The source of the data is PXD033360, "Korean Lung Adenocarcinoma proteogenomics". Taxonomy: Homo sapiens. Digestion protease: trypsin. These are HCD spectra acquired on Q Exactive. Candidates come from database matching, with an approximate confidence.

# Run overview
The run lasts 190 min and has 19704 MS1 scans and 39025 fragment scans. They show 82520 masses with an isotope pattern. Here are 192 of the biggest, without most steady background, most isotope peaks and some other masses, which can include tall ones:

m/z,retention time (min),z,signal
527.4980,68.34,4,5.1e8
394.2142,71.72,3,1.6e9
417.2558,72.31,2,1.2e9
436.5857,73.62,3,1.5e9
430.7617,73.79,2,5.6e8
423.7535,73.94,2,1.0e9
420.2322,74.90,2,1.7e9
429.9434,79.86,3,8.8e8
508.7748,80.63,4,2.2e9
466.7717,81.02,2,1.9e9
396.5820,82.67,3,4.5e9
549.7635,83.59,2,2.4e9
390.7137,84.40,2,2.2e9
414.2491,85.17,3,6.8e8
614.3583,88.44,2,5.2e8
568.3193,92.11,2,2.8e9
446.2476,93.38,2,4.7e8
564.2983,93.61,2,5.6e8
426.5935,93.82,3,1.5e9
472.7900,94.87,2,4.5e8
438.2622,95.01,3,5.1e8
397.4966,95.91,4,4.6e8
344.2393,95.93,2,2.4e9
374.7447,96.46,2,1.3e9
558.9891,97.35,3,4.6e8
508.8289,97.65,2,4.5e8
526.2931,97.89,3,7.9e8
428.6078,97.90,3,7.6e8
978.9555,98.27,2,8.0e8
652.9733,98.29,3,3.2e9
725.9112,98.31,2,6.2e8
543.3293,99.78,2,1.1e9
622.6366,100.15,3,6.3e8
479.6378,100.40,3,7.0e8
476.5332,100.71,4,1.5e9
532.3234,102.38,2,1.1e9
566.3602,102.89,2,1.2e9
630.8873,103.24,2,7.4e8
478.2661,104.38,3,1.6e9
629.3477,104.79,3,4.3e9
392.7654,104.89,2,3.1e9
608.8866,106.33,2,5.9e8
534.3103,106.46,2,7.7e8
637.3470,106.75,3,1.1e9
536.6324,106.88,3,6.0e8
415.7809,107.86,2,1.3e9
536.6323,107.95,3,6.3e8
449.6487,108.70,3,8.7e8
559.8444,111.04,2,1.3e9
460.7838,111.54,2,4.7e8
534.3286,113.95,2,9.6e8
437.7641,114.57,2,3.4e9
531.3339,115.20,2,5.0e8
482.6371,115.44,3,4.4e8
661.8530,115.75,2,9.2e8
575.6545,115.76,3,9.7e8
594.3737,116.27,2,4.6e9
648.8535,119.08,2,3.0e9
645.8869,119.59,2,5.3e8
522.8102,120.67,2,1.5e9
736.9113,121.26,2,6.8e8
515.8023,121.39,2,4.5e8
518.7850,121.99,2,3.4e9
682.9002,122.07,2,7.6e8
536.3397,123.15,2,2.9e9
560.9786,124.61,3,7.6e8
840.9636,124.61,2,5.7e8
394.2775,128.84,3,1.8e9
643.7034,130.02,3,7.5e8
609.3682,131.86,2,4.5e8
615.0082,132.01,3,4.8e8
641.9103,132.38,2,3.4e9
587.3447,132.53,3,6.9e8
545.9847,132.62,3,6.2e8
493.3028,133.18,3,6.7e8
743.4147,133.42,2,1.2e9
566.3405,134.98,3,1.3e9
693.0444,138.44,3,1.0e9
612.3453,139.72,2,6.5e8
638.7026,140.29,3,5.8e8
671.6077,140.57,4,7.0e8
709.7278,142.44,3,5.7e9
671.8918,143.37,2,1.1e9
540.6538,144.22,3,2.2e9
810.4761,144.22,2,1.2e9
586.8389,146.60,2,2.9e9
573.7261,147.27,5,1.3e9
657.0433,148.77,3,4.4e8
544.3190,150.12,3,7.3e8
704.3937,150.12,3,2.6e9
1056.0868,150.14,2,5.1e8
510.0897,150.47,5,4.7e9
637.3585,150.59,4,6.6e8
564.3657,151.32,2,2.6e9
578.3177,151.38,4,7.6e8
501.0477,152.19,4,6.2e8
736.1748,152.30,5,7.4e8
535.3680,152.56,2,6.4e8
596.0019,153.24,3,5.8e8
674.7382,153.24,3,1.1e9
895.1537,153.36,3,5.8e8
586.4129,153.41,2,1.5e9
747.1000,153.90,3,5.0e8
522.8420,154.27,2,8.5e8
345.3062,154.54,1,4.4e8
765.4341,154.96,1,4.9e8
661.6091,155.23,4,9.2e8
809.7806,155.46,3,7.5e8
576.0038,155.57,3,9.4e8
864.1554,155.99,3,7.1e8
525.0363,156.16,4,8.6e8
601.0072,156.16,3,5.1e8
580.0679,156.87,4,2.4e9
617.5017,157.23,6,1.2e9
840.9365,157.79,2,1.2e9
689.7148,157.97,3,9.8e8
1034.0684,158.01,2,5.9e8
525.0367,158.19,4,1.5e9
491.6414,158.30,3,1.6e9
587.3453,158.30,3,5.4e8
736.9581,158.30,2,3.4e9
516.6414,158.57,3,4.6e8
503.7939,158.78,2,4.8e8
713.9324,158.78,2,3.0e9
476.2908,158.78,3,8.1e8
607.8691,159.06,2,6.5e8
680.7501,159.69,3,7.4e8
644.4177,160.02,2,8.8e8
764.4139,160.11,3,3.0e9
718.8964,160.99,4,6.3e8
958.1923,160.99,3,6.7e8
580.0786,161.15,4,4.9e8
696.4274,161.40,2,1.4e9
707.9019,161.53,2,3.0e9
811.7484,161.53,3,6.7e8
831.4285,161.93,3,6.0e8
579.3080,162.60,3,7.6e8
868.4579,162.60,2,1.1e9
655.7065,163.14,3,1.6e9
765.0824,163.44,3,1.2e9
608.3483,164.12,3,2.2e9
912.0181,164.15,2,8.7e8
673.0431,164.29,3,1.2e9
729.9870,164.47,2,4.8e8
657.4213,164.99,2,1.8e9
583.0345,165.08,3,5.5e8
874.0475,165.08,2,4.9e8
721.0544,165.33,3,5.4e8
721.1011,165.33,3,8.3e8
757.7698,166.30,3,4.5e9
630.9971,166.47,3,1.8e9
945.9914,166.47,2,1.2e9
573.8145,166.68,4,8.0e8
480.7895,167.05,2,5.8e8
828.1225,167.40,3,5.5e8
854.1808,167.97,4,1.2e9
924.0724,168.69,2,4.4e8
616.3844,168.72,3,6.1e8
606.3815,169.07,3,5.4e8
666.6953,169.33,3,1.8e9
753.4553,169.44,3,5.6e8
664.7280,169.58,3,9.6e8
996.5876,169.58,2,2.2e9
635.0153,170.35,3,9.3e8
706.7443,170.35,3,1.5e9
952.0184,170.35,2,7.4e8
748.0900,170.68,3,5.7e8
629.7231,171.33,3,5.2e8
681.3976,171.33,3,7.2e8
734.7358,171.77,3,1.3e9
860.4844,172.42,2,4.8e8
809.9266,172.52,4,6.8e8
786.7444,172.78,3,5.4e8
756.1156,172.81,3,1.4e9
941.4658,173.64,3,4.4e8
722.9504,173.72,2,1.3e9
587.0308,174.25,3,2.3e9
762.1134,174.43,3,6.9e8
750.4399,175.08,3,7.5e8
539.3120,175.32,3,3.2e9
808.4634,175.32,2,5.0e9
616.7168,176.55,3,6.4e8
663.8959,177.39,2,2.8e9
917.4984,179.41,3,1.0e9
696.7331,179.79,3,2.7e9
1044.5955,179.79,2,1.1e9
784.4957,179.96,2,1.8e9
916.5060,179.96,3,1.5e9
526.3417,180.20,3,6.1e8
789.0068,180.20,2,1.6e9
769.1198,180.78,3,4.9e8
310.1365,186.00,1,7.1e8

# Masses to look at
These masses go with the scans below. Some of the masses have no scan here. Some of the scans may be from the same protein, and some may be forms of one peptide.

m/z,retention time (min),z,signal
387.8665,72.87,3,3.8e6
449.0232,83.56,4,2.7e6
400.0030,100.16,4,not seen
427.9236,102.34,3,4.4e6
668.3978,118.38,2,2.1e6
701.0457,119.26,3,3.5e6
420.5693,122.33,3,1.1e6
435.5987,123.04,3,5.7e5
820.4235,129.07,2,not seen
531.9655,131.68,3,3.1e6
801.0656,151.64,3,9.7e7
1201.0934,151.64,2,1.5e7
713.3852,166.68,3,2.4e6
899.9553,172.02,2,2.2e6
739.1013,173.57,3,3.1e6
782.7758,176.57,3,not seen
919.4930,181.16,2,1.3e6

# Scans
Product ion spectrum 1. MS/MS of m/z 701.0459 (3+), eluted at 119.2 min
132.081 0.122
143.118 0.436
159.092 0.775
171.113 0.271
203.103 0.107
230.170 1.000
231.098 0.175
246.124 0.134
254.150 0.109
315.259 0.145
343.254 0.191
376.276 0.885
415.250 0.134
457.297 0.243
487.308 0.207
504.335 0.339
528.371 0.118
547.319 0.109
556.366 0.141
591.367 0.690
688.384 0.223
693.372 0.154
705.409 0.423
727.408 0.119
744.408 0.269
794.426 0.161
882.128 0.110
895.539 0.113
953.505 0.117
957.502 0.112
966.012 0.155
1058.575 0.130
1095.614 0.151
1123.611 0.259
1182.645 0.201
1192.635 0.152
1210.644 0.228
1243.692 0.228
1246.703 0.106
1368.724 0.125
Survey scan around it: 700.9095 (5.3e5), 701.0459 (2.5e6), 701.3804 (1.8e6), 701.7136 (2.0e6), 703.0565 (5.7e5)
Call: AVTELGRPVAESWNSQK(tmt) (confidence 0.99)
From: HLA class II histocompatibility antigen, DR beta 3 chain (HLA-DRB3, P79483)
Explained peaks: 143.118 a2+ | 159.092 immonium W | 171.113 b2+ | 203.103 int(TE-CO) | 230.170 intact tag | 231.098 int(TE) | 254.150 b3-H2O+ | 376.276 y1+ | 487.308 y2-NH3+ | 504.335 y2+ | 591.367 y3+ | 688.384 y4-NH3+ | 705.409 y4+ | 727.408 b7+ | 794.426 y12++ | 957.502 y15-NH3++ | 966.012 y15++ | 1095.614 a11+ | 1123.611 b11+ | 1182.645 a12+ | 1192.635 b12-H2O+ | 1210.644 b12+

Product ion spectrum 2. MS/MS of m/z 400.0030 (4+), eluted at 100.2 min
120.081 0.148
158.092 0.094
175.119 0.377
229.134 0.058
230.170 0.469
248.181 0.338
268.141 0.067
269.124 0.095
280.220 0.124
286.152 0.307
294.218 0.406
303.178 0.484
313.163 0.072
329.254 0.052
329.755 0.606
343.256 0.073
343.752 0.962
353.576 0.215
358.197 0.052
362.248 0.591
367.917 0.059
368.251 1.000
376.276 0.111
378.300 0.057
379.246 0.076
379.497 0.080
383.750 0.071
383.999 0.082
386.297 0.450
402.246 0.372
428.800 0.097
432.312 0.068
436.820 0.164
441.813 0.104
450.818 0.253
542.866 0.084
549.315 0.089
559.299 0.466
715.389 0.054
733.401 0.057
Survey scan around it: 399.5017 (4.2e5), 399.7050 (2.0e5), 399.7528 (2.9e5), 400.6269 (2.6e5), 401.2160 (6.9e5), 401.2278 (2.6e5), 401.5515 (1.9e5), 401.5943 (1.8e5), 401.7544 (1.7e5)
Call: (tmt)-K(tmt)VITM(ox)FVQR as its M+1 isotope (confidence 0.90)
From: X-ray repair cross-complementing protein 5 (XRCC5, P13010)
Explained peaks: 120.081 immonium F | 158.092 y1-NH3+ | 175.119 y1+ | 230.170 intact tag | 286.152 y2-NH3+ | 294.218 b1++ | 303.178 y2+ | 343.752 b2++ | 383.750 parent-CH4SO++++ | 383.999 parent-CH4SO++++ iso1 | 402.246 y3+ | 441.813 b4-H2O++ | 450.818 b4++ | 549.315 y4+ | 733.401 y6-CH4SO+

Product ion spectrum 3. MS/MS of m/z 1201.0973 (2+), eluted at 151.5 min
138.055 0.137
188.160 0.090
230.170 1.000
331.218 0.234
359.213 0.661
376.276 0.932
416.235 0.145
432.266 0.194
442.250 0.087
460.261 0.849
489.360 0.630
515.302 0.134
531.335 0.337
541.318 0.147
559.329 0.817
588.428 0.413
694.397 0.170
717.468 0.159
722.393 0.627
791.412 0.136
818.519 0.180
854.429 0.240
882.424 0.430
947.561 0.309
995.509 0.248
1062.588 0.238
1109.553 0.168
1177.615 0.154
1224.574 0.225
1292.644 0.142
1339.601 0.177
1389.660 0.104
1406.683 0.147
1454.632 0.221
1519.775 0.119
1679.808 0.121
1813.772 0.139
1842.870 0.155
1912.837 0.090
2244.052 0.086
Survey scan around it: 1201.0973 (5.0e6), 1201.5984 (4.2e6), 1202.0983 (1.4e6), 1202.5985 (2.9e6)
Call: (tmt)-ETVYC(cam)LNDDDETEVLK(tmt) (confidence 0.99)
From: X-ray repair cross-complementing protein 5 (XRCC5, P13010)
Explained peaks: 230.170 intact tag | 331.218 a1+ | 359.213 b1+ | 376.276 y1+ | 432.266 a2+ | 442.250 b2-H2O+ | 460.261 b2+ | 489.360 y2+ | 531.335 a3+ | 541.318 b3-H2O+ | 559.329 b3+ | 588.428 y3+ | 694.397 a4+ | 717.468 y4+ | 722.393 b4+ | 818.519 y5+ | 854.429 a5+ | 882.424 b5+ | 947.561 y6+ | 995.509 b6+ | 1062.588 y7+ | 1109.553 b7+ | 1177.615 y8+ | 1224.574 b8+ | 1292.644 y9+ | 1339.601 b9+ | 1389.660 y10-NH3+ | 1406.683 y10+ | 1454.632 b10+ | 1519.775 y11+ | 1679.808 y12+ | 1813.772 b13+ | 1842.870 y13+ | 1912.837 b14+

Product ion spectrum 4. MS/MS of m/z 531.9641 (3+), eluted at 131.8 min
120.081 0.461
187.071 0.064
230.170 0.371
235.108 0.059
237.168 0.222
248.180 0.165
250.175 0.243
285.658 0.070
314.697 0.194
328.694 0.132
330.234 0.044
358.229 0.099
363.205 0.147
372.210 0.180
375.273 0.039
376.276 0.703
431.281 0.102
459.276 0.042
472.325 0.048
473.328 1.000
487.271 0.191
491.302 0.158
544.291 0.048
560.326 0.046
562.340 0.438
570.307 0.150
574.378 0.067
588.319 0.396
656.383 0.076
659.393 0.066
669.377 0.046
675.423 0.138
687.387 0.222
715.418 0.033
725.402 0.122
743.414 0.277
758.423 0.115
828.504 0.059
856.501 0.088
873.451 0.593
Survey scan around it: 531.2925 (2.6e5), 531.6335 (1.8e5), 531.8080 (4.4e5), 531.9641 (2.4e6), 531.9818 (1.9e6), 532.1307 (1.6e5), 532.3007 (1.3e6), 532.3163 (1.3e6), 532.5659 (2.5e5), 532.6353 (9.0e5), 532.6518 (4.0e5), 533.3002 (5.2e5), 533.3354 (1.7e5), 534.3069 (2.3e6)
Call: (tmt)-QETVADFTPK(tmt) (confidence 0.90)
From: Pre-mRNA-processing factor 40 homolog A (PRPF40A, O75400)
Explained peaks: 120.081 immonium F | 187.071 int(AD) | 230.170 intact tag | 237.168 y2++ | 330.234 a1+ | 358.229 b1+ | 376.276 y1+ | 459.276 a2+ | 473.328 y2+ | 487.271 b2+ | 560.326 a3+ | 570.307 b3-H2O+ | 574.378 y3+ | 588.319 b3+ | 659.393 a4+ | 669.377 b4-H2O+ | 687.387 b4+ | 758.423 b5+ | 873.451 b6+

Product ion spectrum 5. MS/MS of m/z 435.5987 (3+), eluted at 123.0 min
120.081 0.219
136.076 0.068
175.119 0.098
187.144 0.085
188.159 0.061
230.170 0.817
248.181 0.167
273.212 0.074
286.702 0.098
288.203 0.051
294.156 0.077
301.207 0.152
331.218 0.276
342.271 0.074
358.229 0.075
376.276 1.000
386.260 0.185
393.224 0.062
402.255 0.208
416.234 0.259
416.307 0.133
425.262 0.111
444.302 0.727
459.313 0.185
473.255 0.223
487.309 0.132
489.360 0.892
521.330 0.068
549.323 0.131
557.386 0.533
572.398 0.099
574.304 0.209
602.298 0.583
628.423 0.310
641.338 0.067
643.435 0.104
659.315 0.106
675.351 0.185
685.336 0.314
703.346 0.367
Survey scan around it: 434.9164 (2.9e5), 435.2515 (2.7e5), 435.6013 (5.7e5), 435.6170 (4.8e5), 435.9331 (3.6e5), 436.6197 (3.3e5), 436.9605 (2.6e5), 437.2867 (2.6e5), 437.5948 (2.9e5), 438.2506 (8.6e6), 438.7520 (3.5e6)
Call: (tmt)-ADGETILK(tmt) (confidence 0.99)
From: Spermine synthase (SMS, P52788)
Explained peaks: 230.170 intact tag | 273.212 a1+ | 301.207 b1+ | 376.276 y1+ | 416.234 b2+ | 473.255 b3+ | 489.360 y2+ | 574.304 a4+ | 602.298 b4+ | 675.351 a5+ | 685.336 b5-H2O+ | 703.346 b5+

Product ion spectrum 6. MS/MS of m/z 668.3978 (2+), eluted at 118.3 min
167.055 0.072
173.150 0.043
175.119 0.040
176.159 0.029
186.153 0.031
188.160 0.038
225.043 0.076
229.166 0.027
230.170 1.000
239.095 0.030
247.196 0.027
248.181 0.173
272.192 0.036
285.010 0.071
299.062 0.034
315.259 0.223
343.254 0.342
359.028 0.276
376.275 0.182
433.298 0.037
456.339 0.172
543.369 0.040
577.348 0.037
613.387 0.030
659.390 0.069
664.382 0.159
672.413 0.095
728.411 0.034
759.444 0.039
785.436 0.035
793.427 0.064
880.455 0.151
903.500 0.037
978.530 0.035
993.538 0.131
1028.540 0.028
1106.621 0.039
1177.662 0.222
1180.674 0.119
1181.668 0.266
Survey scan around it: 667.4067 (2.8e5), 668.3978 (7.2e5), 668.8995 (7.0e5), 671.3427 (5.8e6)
Call: (tmt)-LLSESGSGK(tmt) (confidence 0.99)
From: Hexokinase-1 (HK1, P19367)
Explained peaks: 230.170 intact tag | 315.259 a1+ | 343.254 b1+ | 376.275 y1+ | 433.298 y2+ | 456.339 b2+ | 543.369 b3+ | 577.348 y4+ | 659.390 parent-H2O++ | 664.382 y5+ | 672.413 b4+ | 759.444 b5+ | 793.427 y6+ | 880.455 y7+ | 903.500 b7+ | 993.538 y8+

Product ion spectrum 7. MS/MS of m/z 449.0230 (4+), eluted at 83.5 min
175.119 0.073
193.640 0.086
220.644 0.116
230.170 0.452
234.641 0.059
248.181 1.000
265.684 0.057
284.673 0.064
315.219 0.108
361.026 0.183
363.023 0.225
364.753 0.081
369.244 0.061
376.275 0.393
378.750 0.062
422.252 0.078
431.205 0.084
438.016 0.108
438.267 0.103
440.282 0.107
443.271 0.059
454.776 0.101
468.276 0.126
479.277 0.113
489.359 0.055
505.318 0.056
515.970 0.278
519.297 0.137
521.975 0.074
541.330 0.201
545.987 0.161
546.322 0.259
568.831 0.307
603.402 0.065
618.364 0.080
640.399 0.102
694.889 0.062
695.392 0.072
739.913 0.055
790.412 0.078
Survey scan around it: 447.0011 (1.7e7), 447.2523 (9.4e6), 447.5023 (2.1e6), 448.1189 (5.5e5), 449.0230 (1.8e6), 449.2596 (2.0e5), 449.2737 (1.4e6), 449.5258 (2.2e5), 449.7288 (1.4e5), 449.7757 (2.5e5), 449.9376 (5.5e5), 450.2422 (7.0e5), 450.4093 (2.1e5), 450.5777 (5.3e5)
Call: unidentified

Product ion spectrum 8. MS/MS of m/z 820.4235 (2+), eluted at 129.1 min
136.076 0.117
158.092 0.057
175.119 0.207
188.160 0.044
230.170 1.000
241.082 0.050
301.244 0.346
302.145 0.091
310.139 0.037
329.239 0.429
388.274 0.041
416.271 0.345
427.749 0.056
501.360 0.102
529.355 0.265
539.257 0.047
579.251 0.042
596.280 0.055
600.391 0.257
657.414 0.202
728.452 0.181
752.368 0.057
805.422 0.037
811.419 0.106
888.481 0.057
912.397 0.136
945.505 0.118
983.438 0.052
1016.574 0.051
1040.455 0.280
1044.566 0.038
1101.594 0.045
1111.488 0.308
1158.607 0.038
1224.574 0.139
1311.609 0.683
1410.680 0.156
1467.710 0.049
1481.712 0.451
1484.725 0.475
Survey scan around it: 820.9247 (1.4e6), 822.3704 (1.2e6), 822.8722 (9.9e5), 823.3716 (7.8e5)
Call: (tmt)-VSLAGAC(cam)GVGGYGSR (confidence 0.99)
From: Keratin, type II cytoskeletal 5 (KRT5, P13647) (or a close relative), a common contaminant
Explained peaks: 136.076 immonium Y | 158.092 y1-NH3+ | 175.119 y1+ | 230.170 intact tag | 301.244 a1+ | 302.145 y3-NH3+ | 329.239 b1+ | 388.274 a2+ | 416.271 b2+ | 501.360 a3+ | 529.355 b3+ | 539.257 y5+ | 579.251 y6-NH3+ | 596.280 y6+ | 600.391 b4+ | 657.414 b5+ | 728.452 b6+ | 752.368 y8+ | 811.419 parent-H2O++ | 888.481 b7+ | 912.397 y9+ | 945.505 b8+ | 983.438 y10+ | 1016.574 a9+ | 1040.455 y11+ | 1044.566 b9+ | 1101.594 b10+ | 1111.488 y12+ | 1158.607 b11+ | 1224.574 y13+ | 1311.609 y14+

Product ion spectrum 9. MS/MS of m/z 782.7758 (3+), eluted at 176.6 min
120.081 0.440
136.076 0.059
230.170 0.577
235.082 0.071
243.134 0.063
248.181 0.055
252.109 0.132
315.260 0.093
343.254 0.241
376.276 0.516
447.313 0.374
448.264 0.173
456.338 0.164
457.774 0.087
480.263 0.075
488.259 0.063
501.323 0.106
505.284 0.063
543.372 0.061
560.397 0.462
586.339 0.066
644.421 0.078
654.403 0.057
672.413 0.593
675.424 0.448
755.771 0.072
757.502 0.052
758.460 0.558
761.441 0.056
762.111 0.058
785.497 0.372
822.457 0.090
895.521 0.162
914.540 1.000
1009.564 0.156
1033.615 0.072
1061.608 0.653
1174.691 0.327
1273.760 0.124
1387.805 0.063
Call: (tmt)-LLSEIEFLVNHM(ox)DLAK(tmt) (confidence 0.99)
From: Exocyst complex component 1 (EXOC1, Q9NV70)
Explained peaks: 120.081 immonium F | 230.170 intact tag | 243.134 int(EI) | 252.109 int(NH) | 315.260 a1+ | 343.254 b1+ | 376.276 y1+ | 447.313 y2+ | 448.264 y6-CH4SO++ | 456.338 b2+ | 480.263 y6++ | 543.372 b3+ | 560.397 y3+ | 644.421 a4+ | 654.403 b4-H2O+ | 672.413 b4+ | 675.424 y4+ | 757.502 a5+ | 758.460 y5-CH4SO+ | 761.441 parent-CH4SO+++ | 785.497 b5+ | 822.457 y5+ | 895.521 y6-CH4SO+ | 914.540 b6+ | 1009.564 y7-CH4SO+ | 1033.615 a7+ | 1061.608 b7+ | 1174.691 b8+ | 1273.760 b9+ | 1387.805 b10+

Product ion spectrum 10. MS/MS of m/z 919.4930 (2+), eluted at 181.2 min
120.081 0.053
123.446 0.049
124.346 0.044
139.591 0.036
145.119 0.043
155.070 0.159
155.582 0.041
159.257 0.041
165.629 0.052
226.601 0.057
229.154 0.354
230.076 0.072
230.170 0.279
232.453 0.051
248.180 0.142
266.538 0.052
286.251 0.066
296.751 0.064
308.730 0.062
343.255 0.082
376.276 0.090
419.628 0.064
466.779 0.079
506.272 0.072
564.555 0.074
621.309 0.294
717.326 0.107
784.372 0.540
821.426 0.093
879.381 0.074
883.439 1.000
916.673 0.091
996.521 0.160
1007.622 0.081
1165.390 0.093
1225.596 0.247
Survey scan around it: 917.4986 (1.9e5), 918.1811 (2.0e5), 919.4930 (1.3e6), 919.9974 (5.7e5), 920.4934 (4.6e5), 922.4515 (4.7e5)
Call: (tmt)-EFDYVINDLTAVPI (confidence 0.99)
From: Spermine synthase (SMS, P52788)
Explained peaks: 120.081 immonium F | 229.154 y2+ | 230.076 int(ND) | 230.170 intact tag | 506.272 b2+ | 621.309 b3+ | 784.372 b4+ | 883.439 b5+ | 996.521 b6+ | 1225.596 b8+

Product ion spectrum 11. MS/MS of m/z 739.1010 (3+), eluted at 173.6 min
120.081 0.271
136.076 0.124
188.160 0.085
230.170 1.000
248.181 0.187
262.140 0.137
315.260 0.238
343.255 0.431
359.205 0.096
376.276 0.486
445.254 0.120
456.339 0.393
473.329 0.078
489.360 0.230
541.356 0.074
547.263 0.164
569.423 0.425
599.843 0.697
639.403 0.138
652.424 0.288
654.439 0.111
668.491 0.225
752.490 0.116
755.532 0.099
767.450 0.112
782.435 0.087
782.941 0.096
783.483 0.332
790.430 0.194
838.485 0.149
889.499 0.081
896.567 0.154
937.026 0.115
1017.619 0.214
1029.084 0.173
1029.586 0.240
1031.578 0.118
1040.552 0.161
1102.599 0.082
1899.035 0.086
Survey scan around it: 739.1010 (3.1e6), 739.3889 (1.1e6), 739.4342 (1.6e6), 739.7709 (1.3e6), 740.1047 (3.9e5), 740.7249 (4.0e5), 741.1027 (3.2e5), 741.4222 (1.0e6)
Call: (tmt)-LLLVSFDGFRADYLK(tmt) (confidence 0.99)
From: Bis(5'-adenosyl)-triphosphatase ENPP4 (ENPP4, Q9Y6X5)
Explained peaks: 120.081 immonium F | 136.076 immonium Y | 230.170 intact tag | 315.260 a1+ | 343.255 b1+ | 376.276 y1+ | 456.339 b2+ | 489.360 y2+ | 569.423 b3+ | 599.843 y8++ | 652.424 y3+ | 668.491 b4+ | 767.450 y4+ | 782.435 b12++ | 782.941 b12++ iso1 | 838.485 y5+ | 937.026 y14++ | 1017.619 b7+

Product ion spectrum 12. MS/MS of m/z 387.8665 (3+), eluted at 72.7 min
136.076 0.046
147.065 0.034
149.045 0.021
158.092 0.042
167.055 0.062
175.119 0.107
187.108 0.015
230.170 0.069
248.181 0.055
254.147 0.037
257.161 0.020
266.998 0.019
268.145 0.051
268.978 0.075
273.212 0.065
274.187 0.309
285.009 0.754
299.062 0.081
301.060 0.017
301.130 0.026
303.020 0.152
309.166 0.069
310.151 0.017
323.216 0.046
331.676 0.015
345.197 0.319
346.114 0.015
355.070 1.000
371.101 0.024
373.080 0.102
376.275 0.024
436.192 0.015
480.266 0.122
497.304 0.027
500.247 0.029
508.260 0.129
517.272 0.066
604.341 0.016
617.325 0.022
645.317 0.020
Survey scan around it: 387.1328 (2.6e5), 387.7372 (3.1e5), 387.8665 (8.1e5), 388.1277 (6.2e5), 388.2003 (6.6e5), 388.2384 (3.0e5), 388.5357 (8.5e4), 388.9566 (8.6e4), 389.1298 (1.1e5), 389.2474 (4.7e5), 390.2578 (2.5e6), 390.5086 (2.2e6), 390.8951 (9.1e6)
Call: (tmt)-DYHQDVR (confidence 0.99)
From: Discoidin, CUB and LCCL domain-containing protein 2 (DCBLD2, Q96PD2)
Explained peaks: 136.076 immonium Y | 158.092 y1-NH3+ | 175.119 y1+ | 230.170 intact tag | 257.161 y2-NH3+ | 274.187 y2+ | 345.197 b1+ | 436.192 b5-NH3++ | 480.266 a2+ | 500.247 y4-NH3+ | 508.260 b2+ | 517.272 y4+ | 617.325 a3+ | 645.317 b3+

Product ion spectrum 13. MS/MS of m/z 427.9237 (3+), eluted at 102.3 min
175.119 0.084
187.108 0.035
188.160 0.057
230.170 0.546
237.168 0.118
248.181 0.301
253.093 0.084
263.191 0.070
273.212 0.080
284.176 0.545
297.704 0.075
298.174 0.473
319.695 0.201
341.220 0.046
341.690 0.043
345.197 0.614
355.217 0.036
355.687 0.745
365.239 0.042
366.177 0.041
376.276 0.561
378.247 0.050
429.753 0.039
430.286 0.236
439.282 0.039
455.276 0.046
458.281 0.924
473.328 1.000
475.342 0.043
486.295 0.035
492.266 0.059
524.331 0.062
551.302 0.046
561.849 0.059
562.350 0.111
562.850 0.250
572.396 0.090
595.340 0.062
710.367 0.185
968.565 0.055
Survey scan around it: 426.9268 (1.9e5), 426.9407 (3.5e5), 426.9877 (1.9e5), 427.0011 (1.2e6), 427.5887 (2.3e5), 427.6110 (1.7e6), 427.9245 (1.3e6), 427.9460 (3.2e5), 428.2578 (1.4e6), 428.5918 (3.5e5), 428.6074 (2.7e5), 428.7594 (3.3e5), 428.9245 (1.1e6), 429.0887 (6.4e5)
Call: (tmt)-DLHDVPK(tmt) (confidence 0.99)
From: Protein arginine methyltransferase NDUFAF7, mitochondrial (NDUFAF7, Q7L592)
Explained peaks: 230.170 intact tag | 237.168 y2++ | 253.093 int(HD) | 298.174 b3++ | 345.197 b1+ | 355.687 b4++ | 366.177 int(LHD) | 376.276 y1+ | 430.286 a2+ | 458.281 b2+ | 473.328 y2+ | 572.396 y3+ | 595.340 b3+ | 710.367 b4+

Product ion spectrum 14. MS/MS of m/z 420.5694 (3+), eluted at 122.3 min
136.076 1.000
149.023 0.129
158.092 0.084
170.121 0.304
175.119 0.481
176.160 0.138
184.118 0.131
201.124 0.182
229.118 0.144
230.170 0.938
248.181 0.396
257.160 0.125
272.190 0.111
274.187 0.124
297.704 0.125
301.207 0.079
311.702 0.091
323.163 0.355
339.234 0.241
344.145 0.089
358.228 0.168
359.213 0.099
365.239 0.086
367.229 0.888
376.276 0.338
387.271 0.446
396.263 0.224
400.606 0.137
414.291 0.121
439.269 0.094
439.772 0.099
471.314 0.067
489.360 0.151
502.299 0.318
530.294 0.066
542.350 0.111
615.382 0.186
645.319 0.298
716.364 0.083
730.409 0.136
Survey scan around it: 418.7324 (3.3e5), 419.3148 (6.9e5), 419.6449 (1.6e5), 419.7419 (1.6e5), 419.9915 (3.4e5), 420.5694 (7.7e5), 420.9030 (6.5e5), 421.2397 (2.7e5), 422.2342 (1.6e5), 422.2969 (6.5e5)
Call: (tmt)-HYDLDLVR (confidence 0.99)
From: N-acylethanolamine-hydrolyzing acid amidase (NAAA, Q02083)
Explained peaks: 136.076 immonium Y | 158.092 y1-NH3+ | 175.119 y1+ | 184.118 b1++ | 201.124 int(DL-CO) | 229.118 int(DL) | 230.170 intact tag | 257.160 y2-NH3+ | 274.187 y2+ | 323.163 b3++ | 339.234 a1+ | 344.145 int(DLD) | 367.229 b1+ | 387.271 y3+ | 502.299 y4+ | 530.294 b2+ | 615.382 y5+ | 645.319 b3+ | 730.409 y6+

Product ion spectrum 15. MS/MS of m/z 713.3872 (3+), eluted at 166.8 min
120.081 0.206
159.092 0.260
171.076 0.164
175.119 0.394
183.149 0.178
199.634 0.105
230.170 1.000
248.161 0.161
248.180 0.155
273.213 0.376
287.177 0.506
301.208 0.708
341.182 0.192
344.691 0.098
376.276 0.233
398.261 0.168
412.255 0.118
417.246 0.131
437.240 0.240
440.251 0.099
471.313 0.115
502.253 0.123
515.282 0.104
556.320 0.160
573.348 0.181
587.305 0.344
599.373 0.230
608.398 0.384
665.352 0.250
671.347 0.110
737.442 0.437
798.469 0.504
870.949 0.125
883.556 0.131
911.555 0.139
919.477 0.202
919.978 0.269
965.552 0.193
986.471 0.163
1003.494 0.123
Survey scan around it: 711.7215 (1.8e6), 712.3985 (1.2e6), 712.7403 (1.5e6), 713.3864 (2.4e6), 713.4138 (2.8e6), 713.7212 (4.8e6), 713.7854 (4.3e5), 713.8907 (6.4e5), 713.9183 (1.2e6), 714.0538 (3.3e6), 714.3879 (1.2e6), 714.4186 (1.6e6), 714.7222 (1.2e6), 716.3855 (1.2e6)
Call: (tmt)-APPIELDAVWEDIRER (confidence 0.99)
From: Pre-mRNA-processing factor 40 homolog A (PRPF40A, O75400)
Explained peaks: 159.092 immonium W | 175.119 y1+ | 230.170 intact tag | 273.213 a1+ | 287.177 y4++ | 301.208 b1+ | 344.691 y5++ | 398.261 b2+ | 437.240 int(PPIE) | 502.253 y7++ | 556.320 y4-NH3+ | 573.348 y4+ | 587.305 y9++ | 608.398 b4+ | 665.352 int(PPIELD) | 671.347 y5-NH3+ | 737.442 b5+ | 870.949 y14++ | 919.477 y15++ | 919.978 y15++ iso1 | 965.552 b7+ | 986.471 y7-NH3+ | 1003.494 y7+

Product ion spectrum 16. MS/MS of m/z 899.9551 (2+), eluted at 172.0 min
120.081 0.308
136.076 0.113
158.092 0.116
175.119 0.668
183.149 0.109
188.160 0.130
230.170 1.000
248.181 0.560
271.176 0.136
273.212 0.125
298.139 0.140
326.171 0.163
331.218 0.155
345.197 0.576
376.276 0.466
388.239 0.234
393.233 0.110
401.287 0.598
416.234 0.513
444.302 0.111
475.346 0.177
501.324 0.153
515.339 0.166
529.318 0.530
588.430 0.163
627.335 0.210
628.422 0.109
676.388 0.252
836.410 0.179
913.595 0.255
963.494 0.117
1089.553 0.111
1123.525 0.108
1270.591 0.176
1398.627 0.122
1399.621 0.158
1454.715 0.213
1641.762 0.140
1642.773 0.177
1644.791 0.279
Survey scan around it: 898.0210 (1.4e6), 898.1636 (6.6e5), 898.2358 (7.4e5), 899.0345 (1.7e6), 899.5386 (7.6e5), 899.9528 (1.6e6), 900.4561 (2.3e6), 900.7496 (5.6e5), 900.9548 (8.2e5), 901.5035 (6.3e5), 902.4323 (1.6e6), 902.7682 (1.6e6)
Call: (tmt)-DALFC(cam)SC(cam)LSDILR (confidence 0.99)
From: Rho-related BTB domain-containing protein 3 (RHOBTB3, O94955)
Explained peaks: 120.081 immonium F | 158.092 y1-NH3+ | 175.119 y1+ | 230.170 intact tag | 271.176 y2-NH3+ | 345.197 b1+ | 388.239 a2+ | 401.287 y3+ | 416.234 b2+ | 501.324 a3+ | 529.318 b3+ | 676.388 b4+ | 836.410 b5+ | 963.494 y8+ | 1123.525 y9+ | 1270.591 y10+ | 1398.627 b10+ | 1399.621 b10+ iso1 | 1454.715 y12+

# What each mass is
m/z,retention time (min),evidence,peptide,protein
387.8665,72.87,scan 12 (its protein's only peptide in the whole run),(tmt)-DYHQDVR,DCBLD2 (rests on one peptide)
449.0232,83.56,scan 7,unassigned,-
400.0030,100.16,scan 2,(tmt)-K(tmt)VITM(ox)FVQR as its M+1 isotope,XRCC5
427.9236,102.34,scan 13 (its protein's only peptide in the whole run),(tmt)-DLHDVPK(tmt),NDUFAF7 (rests on one peptide)
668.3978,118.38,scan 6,(tmt)-LLSESGSGK(tmt),HK1
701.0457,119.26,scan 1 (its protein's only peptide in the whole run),AVTELGRPVAESWNSQK(tmt),HLA-DRB3 (rests on one peptide)
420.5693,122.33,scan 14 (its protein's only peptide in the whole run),(tmt)-HYDLDLVR,NAAA (rests on one peptide)
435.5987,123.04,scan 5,(tmt)-ADGETILK(tmt),SMS
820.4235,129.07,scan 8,(tmt)-VSLAGAC(cam)GVGGYGSR,"KRT5 (or a close relative), a contaminant"
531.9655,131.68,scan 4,(tmt)-QETVADFTPK(tmt),PRPF40A
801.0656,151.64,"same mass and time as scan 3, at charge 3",(tmt)-ETVYC(cam)LNDDDETEVLK(tmt),XRCC5
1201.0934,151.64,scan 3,(tmt)-ETVYC(cam)LNDDDETEVLK(tmt),XRCC5
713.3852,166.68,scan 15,(tmt)-APPIELDAVWEDIRER,PRPF40A
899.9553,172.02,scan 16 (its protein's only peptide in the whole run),(tmt)-DALFC(cam)SC(cam)LSDILR,RHOBTB3 (rests on one peptide)
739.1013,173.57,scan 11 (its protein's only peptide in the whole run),(tmt)-LLLVSFDGFRADYLK(tmt),ENPP4 (rests on one peptide)
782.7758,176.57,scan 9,(tmt)-LLSEIEFLVNHM(ox)DLAK(tmt),EXOC1
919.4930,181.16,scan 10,(tmt)-EFDYVINDLTAVPI,SMS

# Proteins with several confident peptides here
- Scans 2 and 3: 2 peptides of X-ray repair cross-complementing protein 5 (XRCC5, P13010). These scans cover residues 36-44 and 292-307 of its 732 residues.
- Scans 4 and 15: 2 peptides of Pre-mRNA-processing factor 40 homolog A (PRPF40A, O75400). These scans cover residues 366-375 and 758-773 of its 957 residues.
- Scans 5 and 10: 2 peptides of Spermine synthase (SMS, P52788). These scans cover residues 17-24 and 269-282 of its 366 residues.